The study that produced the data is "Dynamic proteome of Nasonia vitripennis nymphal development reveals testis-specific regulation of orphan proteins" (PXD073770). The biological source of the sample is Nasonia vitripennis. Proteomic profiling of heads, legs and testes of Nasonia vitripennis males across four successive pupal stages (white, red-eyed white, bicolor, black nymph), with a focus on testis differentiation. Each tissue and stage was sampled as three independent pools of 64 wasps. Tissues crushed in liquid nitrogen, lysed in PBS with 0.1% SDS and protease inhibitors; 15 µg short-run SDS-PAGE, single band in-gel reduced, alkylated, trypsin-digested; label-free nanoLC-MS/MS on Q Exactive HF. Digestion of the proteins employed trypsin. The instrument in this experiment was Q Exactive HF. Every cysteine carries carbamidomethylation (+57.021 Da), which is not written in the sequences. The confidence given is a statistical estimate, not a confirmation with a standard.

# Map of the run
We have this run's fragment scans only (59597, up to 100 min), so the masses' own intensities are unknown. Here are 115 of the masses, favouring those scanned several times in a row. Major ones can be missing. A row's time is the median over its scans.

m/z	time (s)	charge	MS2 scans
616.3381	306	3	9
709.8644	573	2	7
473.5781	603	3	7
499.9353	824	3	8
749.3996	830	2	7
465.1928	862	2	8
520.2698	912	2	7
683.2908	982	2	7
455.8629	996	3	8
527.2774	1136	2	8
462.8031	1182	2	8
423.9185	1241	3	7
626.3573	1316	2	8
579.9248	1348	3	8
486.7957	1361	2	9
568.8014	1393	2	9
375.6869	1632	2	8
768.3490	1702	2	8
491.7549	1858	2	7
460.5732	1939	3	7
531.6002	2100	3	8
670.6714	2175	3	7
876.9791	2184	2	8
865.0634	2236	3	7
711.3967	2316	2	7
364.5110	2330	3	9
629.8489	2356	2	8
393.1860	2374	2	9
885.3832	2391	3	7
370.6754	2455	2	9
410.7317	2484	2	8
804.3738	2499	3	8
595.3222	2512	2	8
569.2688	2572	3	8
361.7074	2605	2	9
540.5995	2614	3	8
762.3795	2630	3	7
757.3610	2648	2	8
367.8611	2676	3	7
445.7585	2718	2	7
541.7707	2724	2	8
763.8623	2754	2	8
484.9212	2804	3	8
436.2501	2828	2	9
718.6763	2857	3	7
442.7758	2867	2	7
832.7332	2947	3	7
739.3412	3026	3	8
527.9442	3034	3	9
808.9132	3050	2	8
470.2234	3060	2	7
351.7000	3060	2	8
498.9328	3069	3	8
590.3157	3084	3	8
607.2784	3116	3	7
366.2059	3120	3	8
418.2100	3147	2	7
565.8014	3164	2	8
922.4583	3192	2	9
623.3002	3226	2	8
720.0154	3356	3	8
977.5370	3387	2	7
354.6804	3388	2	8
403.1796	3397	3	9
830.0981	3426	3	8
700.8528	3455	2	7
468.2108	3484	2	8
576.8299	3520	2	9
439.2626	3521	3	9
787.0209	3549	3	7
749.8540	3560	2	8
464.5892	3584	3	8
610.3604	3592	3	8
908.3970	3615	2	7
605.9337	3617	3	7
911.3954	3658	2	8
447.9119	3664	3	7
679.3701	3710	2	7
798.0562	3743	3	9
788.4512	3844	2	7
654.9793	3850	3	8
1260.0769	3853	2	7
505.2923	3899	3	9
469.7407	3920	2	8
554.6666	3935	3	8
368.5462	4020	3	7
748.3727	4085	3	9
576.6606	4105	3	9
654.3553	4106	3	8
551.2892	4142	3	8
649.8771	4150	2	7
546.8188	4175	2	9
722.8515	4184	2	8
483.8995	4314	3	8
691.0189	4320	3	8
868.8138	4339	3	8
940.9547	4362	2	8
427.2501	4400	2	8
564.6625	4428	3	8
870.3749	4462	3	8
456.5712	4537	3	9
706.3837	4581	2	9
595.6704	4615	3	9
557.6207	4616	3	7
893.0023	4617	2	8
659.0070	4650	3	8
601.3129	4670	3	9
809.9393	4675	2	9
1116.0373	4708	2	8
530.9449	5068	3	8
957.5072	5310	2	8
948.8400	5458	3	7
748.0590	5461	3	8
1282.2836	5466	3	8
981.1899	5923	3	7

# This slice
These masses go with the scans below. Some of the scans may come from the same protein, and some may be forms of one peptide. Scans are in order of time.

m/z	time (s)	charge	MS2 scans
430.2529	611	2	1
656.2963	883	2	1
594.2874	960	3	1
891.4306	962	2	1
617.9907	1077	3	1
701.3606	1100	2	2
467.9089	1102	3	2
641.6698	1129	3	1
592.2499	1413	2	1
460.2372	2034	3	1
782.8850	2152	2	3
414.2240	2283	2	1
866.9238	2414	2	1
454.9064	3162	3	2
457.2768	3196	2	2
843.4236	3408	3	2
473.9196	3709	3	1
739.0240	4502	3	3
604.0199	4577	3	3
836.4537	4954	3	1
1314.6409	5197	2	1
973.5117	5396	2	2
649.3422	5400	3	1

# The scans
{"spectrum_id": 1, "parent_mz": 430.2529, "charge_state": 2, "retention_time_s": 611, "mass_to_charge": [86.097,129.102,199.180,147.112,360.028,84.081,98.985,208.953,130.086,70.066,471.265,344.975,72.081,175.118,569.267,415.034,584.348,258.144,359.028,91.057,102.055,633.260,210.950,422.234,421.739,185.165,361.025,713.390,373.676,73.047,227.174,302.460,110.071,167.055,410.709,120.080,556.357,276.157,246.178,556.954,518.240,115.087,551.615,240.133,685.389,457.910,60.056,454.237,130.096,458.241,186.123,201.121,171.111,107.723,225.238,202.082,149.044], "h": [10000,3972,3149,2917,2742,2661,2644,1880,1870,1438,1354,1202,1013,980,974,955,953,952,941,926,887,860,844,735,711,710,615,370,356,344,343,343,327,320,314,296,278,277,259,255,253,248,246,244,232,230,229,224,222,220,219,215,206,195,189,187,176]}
Putative peptide: KGRELEK
Match confidence: 75%
Lower-ranked matches: another sequence or form (prob. 25%)
Assigned peaks: {"y1": 147.11, "y2": 276.16, "b2": 186.12, "b4": 471.27, "b5": 584.35, "b6": 713.39, "y1-H2O": 129.10, "y1-NH3": 130.09, "y2-H2O": 258.14, "b4-NH3": 454.24, "a5": 556.36, "prec-NH3++": 421.74, "imm. K-NH3": 84.08, "imm. L/I": 86.10, "imm. E": 102.06}

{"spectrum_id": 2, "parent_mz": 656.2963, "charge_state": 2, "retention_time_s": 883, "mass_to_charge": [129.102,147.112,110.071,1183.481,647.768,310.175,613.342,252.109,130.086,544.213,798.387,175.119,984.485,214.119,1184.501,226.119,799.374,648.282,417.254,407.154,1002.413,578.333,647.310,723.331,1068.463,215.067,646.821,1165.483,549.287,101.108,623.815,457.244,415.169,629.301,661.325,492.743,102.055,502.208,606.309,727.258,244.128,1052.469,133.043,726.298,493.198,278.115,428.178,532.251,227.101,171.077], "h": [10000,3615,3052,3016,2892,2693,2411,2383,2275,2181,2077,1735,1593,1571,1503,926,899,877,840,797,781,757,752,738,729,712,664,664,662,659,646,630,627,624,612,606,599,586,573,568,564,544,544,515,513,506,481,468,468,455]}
Putative peptide: KDESEHEFYK
Match confidence: 99%
Lower-ranked matches: -
Assigned peaks: {"y1": 147.11, "y2": 310.18, "y3": 457.24, "y8": 1068.46, "y9": 1183.48, "b2": 244.13, "b6": 726.30, "b7++": 428.18, "b8": 1002.41, "b9": 1165.48, "y1-H2O": 129.10, "y1-NH3": 130.09, "b2-H2O": 226.12, "b2-NH3": 227.10, "b8-NH3++": 493.20, "a1": 101.11, "imm. E": 102.06, "imm. H": 110.07}

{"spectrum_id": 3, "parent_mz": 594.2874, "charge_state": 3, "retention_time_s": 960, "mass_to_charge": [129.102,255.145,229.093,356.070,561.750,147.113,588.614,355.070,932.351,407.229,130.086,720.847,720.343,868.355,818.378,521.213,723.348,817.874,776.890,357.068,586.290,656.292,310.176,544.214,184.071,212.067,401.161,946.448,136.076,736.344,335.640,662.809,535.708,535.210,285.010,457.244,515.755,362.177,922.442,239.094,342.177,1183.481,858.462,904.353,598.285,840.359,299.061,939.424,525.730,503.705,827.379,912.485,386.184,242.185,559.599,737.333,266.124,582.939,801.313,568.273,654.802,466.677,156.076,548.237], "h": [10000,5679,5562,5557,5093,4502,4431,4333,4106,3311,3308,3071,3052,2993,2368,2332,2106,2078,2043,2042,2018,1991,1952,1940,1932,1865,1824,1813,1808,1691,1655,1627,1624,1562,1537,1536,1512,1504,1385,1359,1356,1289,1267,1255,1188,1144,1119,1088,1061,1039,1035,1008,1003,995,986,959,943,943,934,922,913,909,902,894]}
Relative to scan 2, the neutral mass is about 469.26 Da heavier. Shared peaks include that scan's y1, y2, y3 and y9. Moved by the same mass, divided by the ion's charge: scan 2's b7++ to 662.81 (b11++ here).
Putative peptide: NNIKKDESEHEFYK
Match confidence: 99%
Lower-ranked matches: -
Assigned peaks: {"y1": 147.11, "y2": 310.18, "y3": 457.24, "y4": 586.29, "y5": 723.35, "y5++": 362.18, "y7": 939.42, "y9": 1183.48, "y10++": 656.29, "y11++": 720.34, "y12++": 776.89, "b2": 229.09, "b3": 342.18, "b10++": 598.29, "b11++": 662.81, "b12++": 736.34, "b13++": 817.87, "y1-H2O": 129.10, "y1-NH3": 130.09, "y4-H2O": 568.27, "y8-H2O++": 525.73, "b2-NH3": 212.07, "prec-NH3+++": 588.61, "imm. Y": 136.08, "y11++ 13C": 720.85, "b13++ 13C": 818.38}

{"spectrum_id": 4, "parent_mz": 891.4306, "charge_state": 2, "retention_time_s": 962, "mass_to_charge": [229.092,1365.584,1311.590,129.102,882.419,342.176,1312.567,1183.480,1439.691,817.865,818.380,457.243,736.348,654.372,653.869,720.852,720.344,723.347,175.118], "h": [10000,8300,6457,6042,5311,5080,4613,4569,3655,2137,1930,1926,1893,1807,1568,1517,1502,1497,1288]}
Putative peptide: NNIKKDESEHEFYK at M+1
Match confidence: 99%
Lower-ranked matches: -
Assigned peaks: {"y3": 457.24, "y5": 723.35, "y9": 1183.48, "y10": 1311.59, "y11": 1439.69, "y11++": 720.34, "b2": 229.09, "b3": 342.18, "b12++": 736.35, "b13++": 817.87, "y1-H2O": 129.10, "prec-NH3++": 882.42, "y11++ 13C": 720.85}

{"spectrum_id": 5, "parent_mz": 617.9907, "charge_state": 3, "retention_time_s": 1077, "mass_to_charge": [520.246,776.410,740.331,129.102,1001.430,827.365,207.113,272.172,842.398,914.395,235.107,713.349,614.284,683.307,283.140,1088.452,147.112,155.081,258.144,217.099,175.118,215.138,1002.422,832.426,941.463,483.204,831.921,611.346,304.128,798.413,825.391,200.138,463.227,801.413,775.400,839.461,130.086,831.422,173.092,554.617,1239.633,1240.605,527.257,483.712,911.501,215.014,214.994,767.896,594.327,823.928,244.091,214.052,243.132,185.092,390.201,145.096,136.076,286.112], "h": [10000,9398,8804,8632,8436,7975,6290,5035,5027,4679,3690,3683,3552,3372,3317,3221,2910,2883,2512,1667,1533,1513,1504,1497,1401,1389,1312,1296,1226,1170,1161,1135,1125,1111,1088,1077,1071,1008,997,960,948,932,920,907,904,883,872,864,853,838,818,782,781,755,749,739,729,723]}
Putative peptide: ATQPSKGQLVEVSHNEK
Match confidence: 99%
Lower-ranked matches: -
Assigned peaks: {"y1": 147.11, "y3": 390.20, "y4": 527.26, "y5": 614.28, "y6": 713.35, "y7": 842.40, "y8": 941.46, "y11": 1239.63, "y14++": 776.41, "b2": 173.09, "b8": 798.41, "b9": 911.50, "y1-H2O": 129.10, "y1-NH3": 130.09, "y2-H2O": 258.14, "y14-NH3++": 767.90, "y15-H2O++": 831.42, "y15-NH3++": 831.92, "b2-H2O": 155.08, "b3-H2O": 283.14, "a2": 145.10, "y15-NH3++ 13C": 832.43}

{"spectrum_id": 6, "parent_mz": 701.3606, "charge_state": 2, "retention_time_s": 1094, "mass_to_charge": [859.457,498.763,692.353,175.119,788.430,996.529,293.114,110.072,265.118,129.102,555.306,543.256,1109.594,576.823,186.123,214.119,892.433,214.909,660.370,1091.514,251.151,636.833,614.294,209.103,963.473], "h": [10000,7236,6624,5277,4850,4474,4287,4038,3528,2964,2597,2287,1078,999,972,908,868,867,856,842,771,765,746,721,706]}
Putative peptide: EYLHAQEEVKR
Match confidence: 99%
Lower-ranked matches: -
Assigned peaks: {"y1": 175.12, "y5": 660.37, "y6": 788.43, "y7": 859.46, "y8": 996.53, "y8++": 498.76, "y9": 1109.59, "y9++": 555.31, "y10++": 636.83, "b2": 293.11, "b4": 543.26, "b5": 614.29, "a2": 265.12, "prec-H2O++": 692.35, "internal HA": 209.10, "internal LH": 251.15, "imm. H": 110.07}

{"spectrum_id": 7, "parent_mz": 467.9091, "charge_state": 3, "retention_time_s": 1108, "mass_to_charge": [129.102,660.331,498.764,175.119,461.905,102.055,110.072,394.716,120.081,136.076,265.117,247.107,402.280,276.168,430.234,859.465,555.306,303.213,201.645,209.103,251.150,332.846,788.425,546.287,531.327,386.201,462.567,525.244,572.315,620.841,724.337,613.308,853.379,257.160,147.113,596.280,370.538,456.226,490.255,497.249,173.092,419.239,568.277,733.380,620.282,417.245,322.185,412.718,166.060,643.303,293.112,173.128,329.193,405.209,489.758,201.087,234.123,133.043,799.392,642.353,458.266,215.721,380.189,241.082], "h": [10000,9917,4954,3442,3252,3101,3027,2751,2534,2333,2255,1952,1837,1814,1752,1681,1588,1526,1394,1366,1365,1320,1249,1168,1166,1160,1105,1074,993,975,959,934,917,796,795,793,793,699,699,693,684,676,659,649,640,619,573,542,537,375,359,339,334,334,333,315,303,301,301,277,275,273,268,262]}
The same neutral mass as scan 6, at another charge and at about the same time. Shared peaks include that scan's b2, y1, y6, y7, y8++ and y9++.
Putative peptide: EYLHAQEEVKR
Match confidence: 99%
Lower-ranked matches: -
Assigned peaks: {"y1": 175.12, "y2": 303.21, "y3": 402.28, "y3++": 201.65, "y4": 531.33, "y6": 788.43, "y6++": 394.72, "y7": 859.47, "y7++": 430.23, "y8++": 498.76, "y8+++": 332.85, "y9++": 555.31, "y9+++": 370.54, "b2": 293.11, "y4-H2O++": 257.16, "y5-H2O": 642.35, "y6-NH3++": 386.20, "y8-H2O++": 489.76, "y8-NH3++": 490.26, "b4-H2O": 525.24, "b5-H2O": 596.28, "b6-H2O": 724.34, "b7-H2O": 853.38, "a1": 102.06, "a2": 265.12, "prec-H2O+++": 461.91, "internal HA": 209.10, "internal LH": 251.15, "internal LHA": 322.19, "imm. H": 110.07, "imm. Y": 136.08}

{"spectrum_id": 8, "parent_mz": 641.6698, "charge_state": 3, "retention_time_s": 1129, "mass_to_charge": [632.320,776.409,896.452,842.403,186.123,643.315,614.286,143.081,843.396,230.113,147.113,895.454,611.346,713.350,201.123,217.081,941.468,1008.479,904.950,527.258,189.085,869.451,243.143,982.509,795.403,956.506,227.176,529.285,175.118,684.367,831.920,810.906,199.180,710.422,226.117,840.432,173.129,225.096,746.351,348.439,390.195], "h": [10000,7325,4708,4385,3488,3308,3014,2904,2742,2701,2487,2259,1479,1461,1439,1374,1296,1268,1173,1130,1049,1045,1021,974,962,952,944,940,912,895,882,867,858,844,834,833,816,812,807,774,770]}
Relative to scan 5, the neutral mass is about 71.04 Da heavier. Recurring here: scan 5's y1, y3, y4, y5, y6, y7, y8 and y14++. Moved by the same mass: that scan's b8 to 869.45 (b9 here).
Putative peptide: AATQPSKGQLVEVSHNEK
Match confidence: 99%
Lower-ranked matches: -
Assigned peaks: {"y1": 147.11, "y3": 390.20, "y4": 527.26, "y5": 614.29, "y6": 713.35, "y7": 842.40, "y8": 941.47, "y14++": 776.41, "y15++": 840.43, "b2": 143.08, "b7": 684.37, "b9": 869.45, "y15-NH3++": 831.92, "b3-H2O": 226.12, "internal PSKGQL": 611.35}

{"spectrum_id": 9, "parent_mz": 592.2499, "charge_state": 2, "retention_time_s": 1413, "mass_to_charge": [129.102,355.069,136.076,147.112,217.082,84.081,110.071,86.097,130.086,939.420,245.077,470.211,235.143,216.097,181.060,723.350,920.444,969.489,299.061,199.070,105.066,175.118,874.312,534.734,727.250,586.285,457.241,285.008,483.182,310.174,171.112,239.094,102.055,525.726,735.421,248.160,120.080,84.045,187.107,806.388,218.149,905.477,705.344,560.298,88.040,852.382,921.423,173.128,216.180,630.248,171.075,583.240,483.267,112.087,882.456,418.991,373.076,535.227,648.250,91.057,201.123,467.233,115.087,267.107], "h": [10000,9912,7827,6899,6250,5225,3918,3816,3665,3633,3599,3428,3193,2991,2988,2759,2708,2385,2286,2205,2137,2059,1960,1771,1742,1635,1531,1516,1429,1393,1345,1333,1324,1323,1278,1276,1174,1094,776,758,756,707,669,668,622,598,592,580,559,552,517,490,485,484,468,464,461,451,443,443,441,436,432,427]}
Against scan 2, this peptide measures about 128.09 Da lighter. The peaks in common include scan 2's y1, y2 and y3. Shifted by that mass: that scan's b8 to 874.31 (b7 here).
Putative peptide: DESEHEFYK
Match confidence: 99%
Lower-ranked matches: -
Assigned peaks: {"y1": 147.11, "y2": 310.17, "y3": 457.24, "y4": 586.29, "y5": 723.35, "y6": 852.38, "y7": 939.42, "y7++": 470.21, "y8++": 534.73, "b2": 245.08, "b6": 727.25, "b7": 874.31, "y1-H2O": 129.10, "y1-NH3": 130.09, "y5-H2O": 705.34, "y7-H2O": 921.42, "y8-H2O++": 525.73, "a1": 88.04, "a2": 217.08, "prec-H2O++": 583.24, "internal EH": 267.11, "internal ESEH": 483.18, "imm. E-H2O": 84.05, "imm. K-NH3": 84.08, "imm. E": 102.06, "imm. H": 110.07, "imm. F": 120.08, "imm. Y": 136.08}

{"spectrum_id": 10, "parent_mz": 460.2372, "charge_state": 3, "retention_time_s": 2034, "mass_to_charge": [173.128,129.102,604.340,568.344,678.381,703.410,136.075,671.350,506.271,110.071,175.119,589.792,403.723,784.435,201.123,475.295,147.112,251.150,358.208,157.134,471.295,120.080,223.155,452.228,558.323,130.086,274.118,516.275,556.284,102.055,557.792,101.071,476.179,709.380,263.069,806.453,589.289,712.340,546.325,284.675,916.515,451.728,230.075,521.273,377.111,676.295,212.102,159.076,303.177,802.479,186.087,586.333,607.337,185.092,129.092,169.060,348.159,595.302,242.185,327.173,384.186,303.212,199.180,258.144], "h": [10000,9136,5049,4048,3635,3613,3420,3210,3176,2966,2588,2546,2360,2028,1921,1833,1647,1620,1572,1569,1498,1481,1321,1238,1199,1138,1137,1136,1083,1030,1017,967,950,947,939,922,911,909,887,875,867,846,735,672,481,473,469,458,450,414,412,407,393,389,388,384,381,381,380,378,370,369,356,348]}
Putative peptide: SLM(ox)DNVVEATKR
Match confidence: 99%
Lower-ranked matches: -
Assigned peaks: {"y1": 175.12, "y2": 303.21, "y4": 475.30, "y5": 604.34, "y6": 703.41, "y7": 802.48, "y8": 916.52, "y9++": 516.28, "y10++": 589.79, "b2": 201.12, "b3": 348.16, "b6": 676.30, "y5-H2O": 586.33, "y10-CH4SO++": 557.79, "a2": 173.13, "internal M(ox)DN": 377.11, "internal M(ox)DNV": 476.18, "imm. E": 102.06}

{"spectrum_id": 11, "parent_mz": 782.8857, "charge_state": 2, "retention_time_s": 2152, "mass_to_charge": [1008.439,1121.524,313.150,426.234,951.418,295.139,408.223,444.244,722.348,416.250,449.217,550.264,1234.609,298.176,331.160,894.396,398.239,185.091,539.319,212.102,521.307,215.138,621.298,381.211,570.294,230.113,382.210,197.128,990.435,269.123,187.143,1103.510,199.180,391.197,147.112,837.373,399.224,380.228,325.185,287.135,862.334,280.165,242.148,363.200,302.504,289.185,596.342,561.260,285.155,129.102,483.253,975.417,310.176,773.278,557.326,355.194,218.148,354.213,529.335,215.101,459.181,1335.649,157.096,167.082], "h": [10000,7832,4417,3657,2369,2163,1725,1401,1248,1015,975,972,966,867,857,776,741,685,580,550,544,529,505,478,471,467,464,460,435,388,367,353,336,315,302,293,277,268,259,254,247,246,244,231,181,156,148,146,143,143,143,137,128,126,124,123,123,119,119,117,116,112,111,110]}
Putative peptide: GATTIIGGGDTATCAAK
Match confidence: 99%
Lower-ranked matches: -
Assigned peaks: {"y1": 147.11, "y2": 218.15, "y3": 289.19, "y4": 449.22, "y5": 550.26, "y6": 621.30, "y7": 722.35, "y8": 837.37, "y9": 894.40, "y10": 951.42, "y11": 1008.44, "y12": 1121.52, "y12++": 561.26, "y13": 1234.61, "y14": 1335.65, "b3": 230.11, "b4": 331.16, "b5": 444.24, "b6": 557.33, "y1-H2O": 129.10, "y11-H2O": 990.44, "y12-H2O": 1103.51, "b3-H2O": 212.10, "b4-H2O": 313.15, "b5-H2O": 426.23, "b6-H2O": 539.32, "b7-H2O": 596.34, "a5": 416.25, "a6": 529.34, "internal TI-CO": 187.14, "internal TI-H2O": 197.13, "internal TI": 215.14, "internal IGGG": 285.16}

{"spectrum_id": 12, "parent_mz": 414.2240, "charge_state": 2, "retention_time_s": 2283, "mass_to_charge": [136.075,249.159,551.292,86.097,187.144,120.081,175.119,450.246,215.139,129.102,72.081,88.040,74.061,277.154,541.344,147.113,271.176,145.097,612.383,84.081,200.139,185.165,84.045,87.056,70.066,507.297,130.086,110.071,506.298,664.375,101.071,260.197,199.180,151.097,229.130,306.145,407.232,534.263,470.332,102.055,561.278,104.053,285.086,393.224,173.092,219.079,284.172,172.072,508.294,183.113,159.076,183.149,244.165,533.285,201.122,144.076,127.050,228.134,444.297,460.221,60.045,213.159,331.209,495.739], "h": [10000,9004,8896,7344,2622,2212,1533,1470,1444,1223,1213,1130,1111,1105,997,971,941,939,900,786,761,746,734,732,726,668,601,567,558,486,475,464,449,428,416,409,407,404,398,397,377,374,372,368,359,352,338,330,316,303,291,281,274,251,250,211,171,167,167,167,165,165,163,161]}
Putative peptide: YITGFAR
Match confidence: 99%
Lower-ranked matches: -
Assigned peaks: {"y1": 175.12, "y3": 393.22, "y4": 450.25, "y5": 551.29, "y6": 664.38, "b2": 277.15, "y2-NH3": 229.13, "y5-H2O": 533.29, "y5-NH3": 534.26, "a2": 249.16, "internal TG": 159.08, "internal IT-CO": 187.14, "internal IT": 215.14, "internal TGF": 306.15, "imm. T": 74.06, "imm. L/I": 86.10, "imm. F": 120.08, "imm. Y": 136.08}

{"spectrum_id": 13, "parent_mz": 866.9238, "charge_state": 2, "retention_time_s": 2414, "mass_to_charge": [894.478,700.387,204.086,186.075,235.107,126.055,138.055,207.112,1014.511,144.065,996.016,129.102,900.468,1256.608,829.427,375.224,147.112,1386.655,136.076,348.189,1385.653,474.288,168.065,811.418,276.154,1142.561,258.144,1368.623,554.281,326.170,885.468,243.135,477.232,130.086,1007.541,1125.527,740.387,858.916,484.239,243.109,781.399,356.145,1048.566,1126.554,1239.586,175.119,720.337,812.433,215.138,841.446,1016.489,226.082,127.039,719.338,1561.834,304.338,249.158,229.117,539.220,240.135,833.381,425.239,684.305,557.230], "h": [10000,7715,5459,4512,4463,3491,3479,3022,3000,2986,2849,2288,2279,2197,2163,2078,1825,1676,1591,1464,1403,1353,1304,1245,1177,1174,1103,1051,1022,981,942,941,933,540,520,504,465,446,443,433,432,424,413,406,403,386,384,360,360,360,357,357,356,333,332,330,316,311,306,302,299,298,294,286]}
Putative peptide: AYIENQNAEPEVVEK
Match confidence: 99%
Lower-ranked matches: -
Assigned peaks: {"y1": 147.11, "y2": 276.15, "y3": 375.22, "y4": 474.29, "y6": 700.39, "y7": 829.43, "y8": 900.47, "y9": 1014.51, "y10": 1142.56, "y11": 1256.61, "y12": 1385.65, "b2": 235.11, "b3": 348.19, "b4": 477.23, "b6": 719.34, "b7": 833.38, "y1-H2O": 129.10, "y1-NH3": 130.09, "y2-H2O": 258.14, "y7-H2O": 811.42, "y10-NH3": 1125.53, "y11-NH3": 1239.59, "y12-NH3": 1368.62, "a2": 207.11, "internal IE-CO": 215.14, "internal EV": 229.12, "internal NQ": 243.11, "internal IE": 243.14, "internal PEV": 326.17, "internal EPE": 356.15, "internal PEVV": 425.24, "internal PEVVE": 554.28, "imm. Y": 136.08, "y12 13C": 1386.66}

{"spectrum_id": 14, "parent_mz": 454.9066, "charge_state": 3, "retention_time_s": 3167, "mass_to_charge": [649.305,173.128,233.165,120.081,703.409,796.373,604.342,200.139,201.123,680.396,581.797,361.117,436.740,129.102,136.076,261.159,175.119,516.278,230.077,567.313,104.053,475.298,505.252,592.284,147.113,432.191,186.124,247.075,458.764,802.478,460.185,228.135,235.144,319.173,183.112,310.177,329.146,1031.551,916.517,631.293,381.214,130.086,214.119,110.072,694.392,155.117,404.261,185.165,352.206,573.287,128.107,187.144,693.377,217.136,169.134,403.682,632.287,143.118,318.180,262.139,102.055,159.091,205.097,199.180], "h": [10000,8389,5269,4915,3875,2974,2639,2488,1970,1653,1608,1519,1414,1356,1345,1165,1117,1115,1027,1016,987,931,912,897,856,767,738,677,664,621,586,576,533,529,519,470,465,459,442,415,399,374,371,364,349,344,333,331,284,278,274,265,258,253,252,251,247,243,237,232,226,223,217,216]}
Relative to scan 10, this peptide measures about 15.99 Da lighter. Shared peaks include that scan's b2, y1, y4, y5, y6, y7, y8 and y9++. Shifted by that mass, divided by the ion's charge: that scan's y10++ to 581.80.
Putative peptide: SLMDNVVEATKR
Match confidence: 99%
Lower-ranked matches: -
Assigned peaks: {"y1": 175.12, "y3": 404.26, "y4": 475.30, "y5": 604.34, "y6": 703.41, "y6++": 352.21, "y7": 802.48, "y8": 916.52, "y8++": 458.76, "y9": 1031.55, "y9++": 516.28, "y10++": 581.80, "b2": 201.12, "y10-NH3++": 573.29, "b2-H2O": 183.11, "a2": 173.13, "internal DNV": 329.15, "internal MDN": 361.12, "internal MDNV": 460.19, "imm. E": 102.06, "imm. M": 104.05}

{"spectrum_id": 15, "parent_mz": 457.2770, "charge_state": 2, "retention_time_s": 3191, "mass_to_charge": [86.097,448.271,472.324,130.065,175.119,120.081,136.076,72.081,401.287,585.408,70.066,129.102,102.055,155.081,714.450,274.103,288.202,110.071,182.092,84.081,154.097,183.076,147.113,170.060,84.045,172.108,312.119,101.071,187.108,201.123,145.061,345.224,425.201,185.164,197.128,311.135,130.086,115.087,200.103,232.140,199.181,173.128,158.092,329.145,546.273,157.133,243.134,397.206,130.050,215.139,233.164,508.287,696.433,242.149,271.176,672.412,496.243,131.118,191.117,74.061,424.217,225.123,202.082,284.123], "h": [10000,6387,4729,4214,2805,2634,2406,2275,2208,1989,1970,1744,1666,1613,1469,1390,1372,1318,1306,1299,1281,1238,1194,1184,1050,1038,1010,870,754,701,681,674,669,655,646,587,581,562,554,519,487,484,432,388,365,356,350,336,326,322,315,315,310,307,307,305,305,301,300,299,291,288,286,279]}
Putative peptide: QAELALLR
Match confidence: 99%
Lower-ranked matches: -
Assigned peaks: {"y1": 175.12, "y2": 288.20, "y3": 401.29, "y4": 472.32, "y5": 585.41, "y6": 714.45, "b2": 200.10, "b3": 329.15, "y1-NH3": 158.09, "y2-NH3": 271.18, "y6-H2O": 696.43, "b2-H2O": 182.09, "b2-NH3": 183.08, "b3-H2O": 311.14, "b3-NH3": 312.12, "b4-H2O": 424.22, "b4-NH3": 425.20, "b5-NH3": 496.24, "a1": 101.07, "a2": 172.11, "prec-H2O++": 448.27, "internal EL-CO": 215.14, "internal EL-H2O": 225.12, "internal EL": 243.13, "imm. E-H2O": 84.05, "imm. L/I": 86.10, "imm. E": 102.06}

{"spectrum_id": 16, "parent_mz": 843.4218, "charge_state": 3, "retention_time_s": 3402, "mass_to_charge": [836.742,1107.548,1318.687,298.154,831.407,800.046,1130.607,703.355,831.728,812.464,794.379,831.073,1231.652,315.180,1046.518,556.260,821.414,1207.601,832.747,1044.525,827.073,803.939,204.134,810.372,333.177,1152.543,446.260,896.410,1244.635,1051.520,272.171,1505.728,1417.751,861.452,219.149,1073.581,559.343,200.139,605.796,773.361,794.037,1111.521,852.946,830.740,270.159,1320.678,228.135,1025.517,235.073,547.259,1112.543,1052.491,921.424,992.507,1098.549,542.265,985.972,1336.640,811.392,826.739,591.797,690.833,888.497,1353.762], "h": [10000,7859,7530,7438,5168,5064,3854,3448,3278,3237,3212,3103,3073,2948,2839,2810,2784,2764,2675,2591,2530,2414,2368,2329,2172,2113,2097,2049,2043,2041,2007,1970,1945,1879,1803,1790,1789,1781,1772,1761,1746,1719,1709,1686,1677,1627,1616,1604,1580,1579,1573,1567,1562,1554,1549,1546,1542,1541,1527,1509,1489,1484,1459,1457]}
Putative peptide: WKTEDQVSHVSTGGGASLELLEGK
Match confidence: 90%
Lower-ranked matches: -
Assigned peaks: {"y2": 204.13, "y3": 333.18, "y4": 446.26, "y5": 559.34, "y8": 888.50, "y11": 1073.58, "y12": 1130.61, "y13": 1231.65, "y14": 1318.69, "y15": 1417.75, "y20++": 992.51, "y22++": 1107.55, "b2": 315.18, "b9": 1111.52, "b9++": 556.26, "b10++": 605.80, "b21++": 1098.55, "b2-NH3": 298.15, "b9-H2O++": 547.26, "b12-H2O++": 690.83}

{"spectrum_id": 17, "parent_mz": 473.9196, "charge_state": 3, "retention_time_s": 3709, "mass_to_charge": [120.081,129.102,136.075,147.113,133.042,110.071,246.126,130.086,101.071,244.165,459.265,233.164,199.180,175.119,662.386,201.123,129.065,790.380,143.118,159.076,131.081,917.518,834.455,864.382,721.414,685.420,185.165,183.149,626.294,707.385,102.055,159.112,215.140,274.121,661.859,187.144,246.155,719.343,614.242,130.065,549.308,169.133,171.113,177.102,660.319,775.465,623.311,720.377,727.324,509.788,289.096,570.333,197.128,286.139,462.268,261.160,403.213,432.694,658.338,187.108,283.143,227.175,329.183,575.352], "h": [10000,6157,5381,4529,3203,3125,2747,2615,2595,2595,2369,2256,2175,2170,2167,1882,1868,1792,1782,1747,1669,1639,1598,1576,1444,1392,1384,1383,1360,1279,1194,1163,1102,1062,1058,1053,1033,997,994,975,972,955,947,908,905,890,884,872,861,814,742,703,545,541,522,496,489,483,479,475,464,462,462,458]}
Putative peptide: GACLTPIHFYIK
Match confidence: 99%
Lower-ranked matches: -
Assigned peaks: {"y1": 147.11, "y4": 570.33, "y5": 707.39, "y7": 917.52, "y7++": 459.27, "y8++": 509.79, "b2": 129.07, "b3": 289.10, "y1-H2O": 129.10, "y1-NH3": 130.09, "a2": 101.07, "imm. H": 110.07, "imm. F": 120.08, "imm. C(cam)": 133.04, "imm. Y": 136.08}

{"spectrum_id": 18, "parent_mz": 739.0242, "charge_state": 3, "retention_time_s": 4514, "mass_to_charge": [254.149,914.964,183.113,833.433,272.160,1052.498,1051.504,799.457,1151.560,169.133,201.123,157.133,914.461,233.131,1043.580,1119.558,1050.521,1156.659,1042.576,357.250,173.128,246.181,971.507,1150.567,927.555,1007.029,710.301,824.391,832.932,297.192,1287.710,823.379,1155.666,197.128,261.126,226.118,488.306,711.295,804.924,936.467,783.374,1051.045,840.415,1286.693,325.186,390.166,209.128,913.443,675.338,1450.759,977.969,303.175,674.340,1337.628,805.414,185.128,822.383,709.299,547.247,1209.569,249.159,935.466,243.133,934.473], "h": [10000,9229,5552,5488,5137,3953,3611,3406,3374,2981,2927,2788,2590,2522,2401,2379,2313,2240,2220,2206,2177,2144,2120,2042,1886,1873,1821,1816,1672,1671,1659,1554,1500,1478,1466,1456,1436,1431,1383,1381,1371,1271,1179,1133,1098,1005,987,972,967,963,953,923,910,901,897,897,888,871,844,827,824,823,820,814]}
Putative peptide: M(ox)LEFLEVQEEYIKDEQR
Match confidence: 90%
Lower-ranked matches: -
Assigned peaks: {"y2": 303.18, "y4": 547.25, "y5": 675.34, "y9": 1209.57, "y10": 1337.63, "y12++": 783.37, "y14++": 913.44, "y15++": 977.97, "b2": 261.13, "b3": 390.17, "y7-NH3": 934.47, "b2-CH4SO": 197.13, "a2": 233.13}
Probably mixed in: LSAIYGGTYMLDKPVDEIVK, charge 3, m/z 738.06; its peaks: b2 201.12, y2 246.18, b3 272.16, y4 488.31, y7 799.46, y9 1042.58, y11 1286.69

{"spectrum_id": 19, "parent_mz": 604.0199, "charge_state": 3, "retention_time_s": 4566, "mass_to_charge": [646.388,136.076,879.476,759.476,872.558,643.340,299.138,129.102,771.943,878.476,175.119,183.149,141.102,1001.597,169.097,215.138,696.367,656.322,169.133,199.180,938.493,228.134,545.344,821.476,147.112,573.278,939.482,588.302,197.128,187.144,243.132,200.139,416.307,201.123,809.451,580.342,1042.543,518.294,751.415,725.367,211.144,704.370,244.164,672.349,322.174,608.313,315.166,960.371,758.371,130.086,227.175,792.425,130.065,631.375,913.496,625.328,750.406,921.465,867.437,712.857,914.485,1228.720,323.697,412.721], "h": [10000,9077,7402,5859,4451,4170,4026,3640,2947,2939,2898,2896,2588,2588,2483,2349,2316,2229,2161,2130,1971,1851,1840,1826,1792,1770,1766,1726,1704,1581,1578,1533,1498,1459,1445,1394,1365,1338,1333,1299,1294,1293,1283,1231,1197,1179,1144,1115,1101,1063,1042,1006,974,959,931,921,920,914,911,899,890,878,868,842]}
Putative peptide: APVNSLNLELITELRK
Match confidence: 99%
Lower-ranked matches: -
Assigned peaks: {"y1": 147.11, "y4": 545.34, "y5": 646.39, "y5++": 323.70, "y6": 759.48, "y7": 872.56, "y8": 1001.60, "y10": 1228.72, "y13++": 771.94, "y14++": 821.48, "y15+++": 580.34, "b2": 169.10, "b7": 696.37, "b8": 809.45, "b9": 938.49, "y1-H2O": 129.10, "y1-NH3": 130.09, "y3-NH3++": 200.14, "b8-NH3": 792.43, "b9-NH3": 921.47, "a2": 141.10, "internal NSL": 315.17, "internal PVNSLN": 625.33}

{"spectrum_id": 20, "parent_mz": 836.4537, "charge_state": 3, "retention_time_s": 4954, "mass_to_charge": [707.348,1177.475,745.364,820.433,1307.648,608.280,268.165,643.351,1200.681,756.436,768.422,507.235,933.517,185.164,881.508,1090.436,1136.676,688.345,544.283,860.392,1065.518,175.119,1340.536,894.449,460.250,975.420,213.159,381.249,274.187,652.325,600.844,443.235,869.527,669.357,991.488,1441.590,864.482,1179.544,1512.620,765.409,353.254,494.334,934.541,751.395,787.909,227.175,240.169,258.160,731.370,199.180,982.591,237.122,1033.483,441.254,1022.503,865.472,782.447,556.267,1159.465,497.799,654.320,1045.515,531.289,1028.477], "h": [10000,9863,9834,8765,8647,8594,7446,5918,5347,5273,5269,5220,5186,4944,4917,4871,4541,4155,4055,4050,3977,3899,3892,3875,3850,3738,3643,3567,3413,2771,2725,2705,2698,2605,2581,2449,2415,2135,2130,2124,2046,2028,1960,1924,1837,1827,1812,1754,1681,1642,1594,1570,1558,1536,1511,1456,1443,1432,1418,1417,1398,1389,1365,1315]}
Putative peptide: none found
Several fragments fit a peptide of similar m/z: IVENVNVIIATYSDDDGPMGEVR, charge 3, m/z 836.07; its peaks: y1 175.12, b2 213.16, y2 274.19, y4 460.25, b6 669.36, y6 688.35, y7 745.36, b7 768.42, y8 860.39, b8 881.51, y9 975.42, y11 1177.48, y12 1340.54, y13 1441.59, y14 1512.62

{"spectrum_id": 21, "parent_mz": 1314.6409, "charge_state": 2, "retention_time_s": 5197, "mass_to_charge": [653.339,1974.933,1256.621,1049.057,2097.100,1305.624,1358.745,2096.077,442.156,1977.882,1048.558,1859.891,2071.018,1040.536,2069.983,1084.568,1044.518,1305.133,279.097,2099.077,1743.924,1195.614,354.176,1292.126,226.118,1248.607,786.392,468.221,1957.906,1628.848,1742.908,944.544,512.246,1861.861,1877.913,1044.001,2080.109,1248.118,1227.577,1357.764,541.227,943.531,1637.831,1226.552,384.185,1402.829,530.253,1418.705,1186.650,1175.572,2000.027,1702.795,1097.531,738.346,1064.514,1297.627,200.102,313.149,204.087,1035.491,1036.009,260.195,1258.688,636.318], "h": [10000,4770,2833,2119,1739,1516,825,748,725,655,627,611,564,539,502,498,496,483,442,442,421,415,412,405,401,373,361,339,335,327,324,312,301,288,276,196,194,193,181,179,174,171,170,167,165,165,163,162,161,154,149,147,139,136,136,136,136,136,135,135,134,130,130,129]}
Putative peptide: not identified

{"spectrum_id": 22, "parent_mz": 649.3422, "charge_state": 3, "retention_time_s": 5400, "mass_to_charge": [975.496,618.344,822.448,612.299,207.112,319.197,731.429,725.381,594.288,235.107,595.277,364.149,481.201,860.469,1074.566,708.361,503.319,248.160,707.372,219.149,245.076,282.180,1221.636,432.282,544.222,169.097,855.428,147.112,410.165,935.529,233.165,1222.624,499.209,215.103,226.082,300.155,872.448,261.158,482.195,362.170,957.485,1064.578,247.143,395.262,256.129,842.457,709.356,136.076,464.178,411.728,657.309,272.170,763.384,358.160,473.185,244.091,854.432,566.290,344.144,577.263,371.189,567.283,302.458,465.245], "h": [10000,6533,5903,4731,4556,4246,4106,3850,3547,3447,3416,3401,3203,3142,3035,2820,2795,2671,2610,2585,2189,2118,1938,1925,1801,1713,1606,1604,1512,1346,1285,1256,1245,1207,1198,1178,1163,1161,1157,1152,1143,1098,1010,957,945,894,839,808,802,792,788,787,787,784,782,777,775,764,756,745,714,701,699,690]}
Putative peptide: ENSPAIIFVDEIDAIATK
Match confidence: 99%
Lower-ranked matches: -
Assigned peaks: {"y1": 147.11, "y2": 248.16, "y3": 319.20, "y4": 432.28, "y5": 503.32, "y6": 618.34, "y7": 731.43, "y8": 860.47, "y9": 975.50, "y10": 1074.57, "y11": 1221.64, "b2": 244.09, "b5": 499.21, "b6": 612.30, "b7": 725.38, "b8": 872.45, "y8-H2O": 842.46, "y9-H2O": 957.49, "b2-H2O": 226.08, "b4-H2O": 410.17, "b5-H2O": 481.20, "b6-H2O": 594.29, "b7-H2O": 707.37, "b7-NH3": 708.36, "b8-H2O": 854.43, "b8-NH3": 855.43, "internal PA": 169.10, "internal VD": 215.10, "internal FV-CO": 219.15, "internal IF-CO": 233.17, "internal DE": 245.08, "internal FV": 247.14, "internal SPA": 256.13, "internal IF": 261.16, "internal PAI": 282.18, "internal IDA": 300.16, "internal VDE": 344.14, "internal DEI": 358.16, "internal FVD": 362.17, "internal DAIA": 371.19, "internal PAII": 395.26, "internal DEID": 473.19}
Probably mixed in: SFELPIFGNFK, charge 2, m/z 649.84; its peaks: b2 235.11, b3 364.15, y4 465.25, y7 822.45, y8 935.53, y9 1064.58

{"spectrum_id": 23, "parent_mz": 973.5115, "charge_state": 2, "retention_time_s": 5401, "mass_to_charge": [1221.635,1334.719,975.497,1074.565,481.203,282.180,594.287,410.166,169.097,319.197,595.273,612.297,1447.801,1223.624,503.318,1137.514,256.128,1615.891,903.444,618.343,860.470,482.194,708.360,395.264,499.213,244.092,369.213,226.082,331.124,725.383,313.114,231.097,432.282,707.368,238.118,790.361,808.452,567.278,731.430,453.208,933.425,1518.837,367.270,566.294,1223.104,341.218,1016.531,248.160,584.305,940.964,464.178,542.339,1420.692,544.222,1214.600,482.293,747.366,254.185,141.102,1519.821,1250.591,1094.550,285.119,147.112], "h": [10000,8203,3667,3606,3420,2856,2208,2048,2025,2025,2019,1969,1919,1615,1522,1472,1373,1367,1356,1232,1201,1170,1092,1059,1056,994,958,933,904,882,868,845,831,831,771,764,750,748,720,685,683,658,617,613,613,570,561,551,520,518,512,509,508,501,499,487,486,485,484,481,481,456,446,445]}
The same neutral mass as scan 22, at another charge and at about the same time. The peaks in common include that scan's y4, y5, y6, y7, y8, y9, y10 and y11.
Putative peptide: ENSPAIIFVDEIDAIATK
Match confidence: 99%
Lower-ranked matches: -
Assigned peaks: {"y1": 147.11, "y2": 248.16, "y3": 319.20, "y4": 432.28, "y5": 503.32, "y6": 618.34, "y7": 731.43, "y8": 860.47, "y9": 975.50, "y10": 1074.57, "y11": 1221.64, "y12": 1334.72, "y13": 1447.80, "y14": 1518.84, "y15": 1615.89, "y15++": 808.45, "b2": 244.09, "b3": 331.12, "b5": 499.21, "b6": 612.30, "b7": 725.38, "b2-H2O": 226.08, "b3-H2O": 313.11, "b4-H2O": 410.17, "b5-H2O": 481.20, "b6-H2O": 594.29, "b6-NH3": 595.27, "b7-H2O": 707.37, "b7-NH3": 708.36, "a6": 584.31, "internal PA-CO": 141.10, "internal PA": 169.10, "internal SPA-H2O": 238.12, "internal SPA": 256.13, "internal PAI": 282.18, "internal SPAI": 369.21, "internal PAII": 395.26}

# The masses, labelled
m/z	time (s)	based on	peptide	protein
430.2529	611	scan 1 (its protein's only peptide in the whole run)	KGRELEK (uncertain)	Probable ribosome biogenesis protein RLP24 (A0A7M7G4I2), if the peptide is right (rests on one peptide)
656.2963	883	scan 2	KDESEHEFYK	26S proteasome regulatory subunit 6B (A0A7M7G292)
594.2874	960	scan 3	NNIKKDESEHEFYK	26S proteasome regulatory subunit 6B (A0A7M7G292)
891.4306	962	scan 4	NNIKKDESEHEFYK at M+1	26S proteasome regulatory subunit 6B (A0A7M7G292)
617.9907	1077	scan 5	ATQPSKGQLVEVSHNEK	Enoyl-CoA delta isomerase 1, mitochondrial (A0A7M7Q8H0)
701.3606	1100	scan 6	EYLHAQEEVKR	26S proteasome regulatory subunit 6B (A0A7M7G292)
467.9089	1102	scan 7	EYLHAQEEVKR	26S proteasome regulatory subunit 6B (A0A7M7G292)
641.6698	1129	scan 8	AATQPSKGQLVEVSHNEK	Enoyl-CoA delta isomerase 1, mitochondrial (A0A7M7Q8H0)
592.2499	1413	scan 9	DESEHEFYK	26S proteasome regulatory subunit 6B (A0A7M7G292)
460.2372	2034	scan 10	SLM(ox)DNVVEATKR	Phosphoglycerate kinase (A0A7M7LML8)
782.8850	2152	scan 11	GATTIIGGGDTATCAAK	Phosphoglycerate kinase (A0A7M7LML8)
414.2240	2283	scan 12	YITGFAR	Enoyl-CoA delta isomerase 1, mitochondrial (A0A7M7Q8H0)
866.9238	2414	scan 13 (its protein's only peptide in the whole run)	AYIENQNAEPEVVEK	type I protein arginine methyltransferase (A0A7M7GF50) (rests on one peptide)
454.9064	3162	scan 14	SLMDNVVEATKR	Phosphoglycerate kinase (A0A7M7LML8)
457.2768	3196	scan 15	QAELALLR	Enoyl-CoA delta isomerase 1, mitochondrial (A0A7M7Q8H0)
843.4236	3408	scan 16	WKTEDQVSHVSTGGGASLELLEGK	Phosphoglycerate kinase (A0A7M7LML8)
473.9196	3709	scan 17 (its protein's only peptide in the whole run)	GACLTPIHFYIK	SET and MYND domain-containing protein 4 (A0A7M7G5I3) (rests on one peptide)
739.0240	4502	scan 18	M(ox)LEFLEVQEEYIKDEQR	26S proteasome regulatory subunit 6B (A0A7M7G292)
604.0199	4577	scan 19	APVNSLNLELITELRK	Enoyl-CoA delta isomerase 1, mitochondrial (A0A7M7Q8H0)
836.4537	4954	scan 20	unknown	-
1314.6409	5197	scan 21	unknown	-
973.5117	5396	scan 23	ENSPAIIFVDEIDAIATK	26S proteasome regulatory subunit 6B (A0A7M7G292)
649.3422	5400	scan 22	ENSPAIIFVDEIDAIATK	26S proteasome regulatory subunit 6B (A0A7M7G292)

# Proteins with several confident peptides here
- Scans 2, 3, 4, 6, 7, 9, 18, 22 and 23: 6 peptides of 26S proteasome regulatory subunit 6B (100115297, A0A7M7G292). These scans cover residues 47-63, 68-78, 253-270 and 402-415 of its 415 residues.
- Scans 5, 8, 12, 15 and 19: 5 peptides of Enoyl-CoA delta isomerase 1, mitochondrial (A0A7M7Q8H0). These scans cover residues 45-62, 73-88, 207-214 and 246-252 of its 309 residues.
- Scans 10, 11, 14 and 16: 3 peptides of Phosphoglycerate kinase (A0A7M7LML8). These scans cover residues 405-457 of its 468 residues.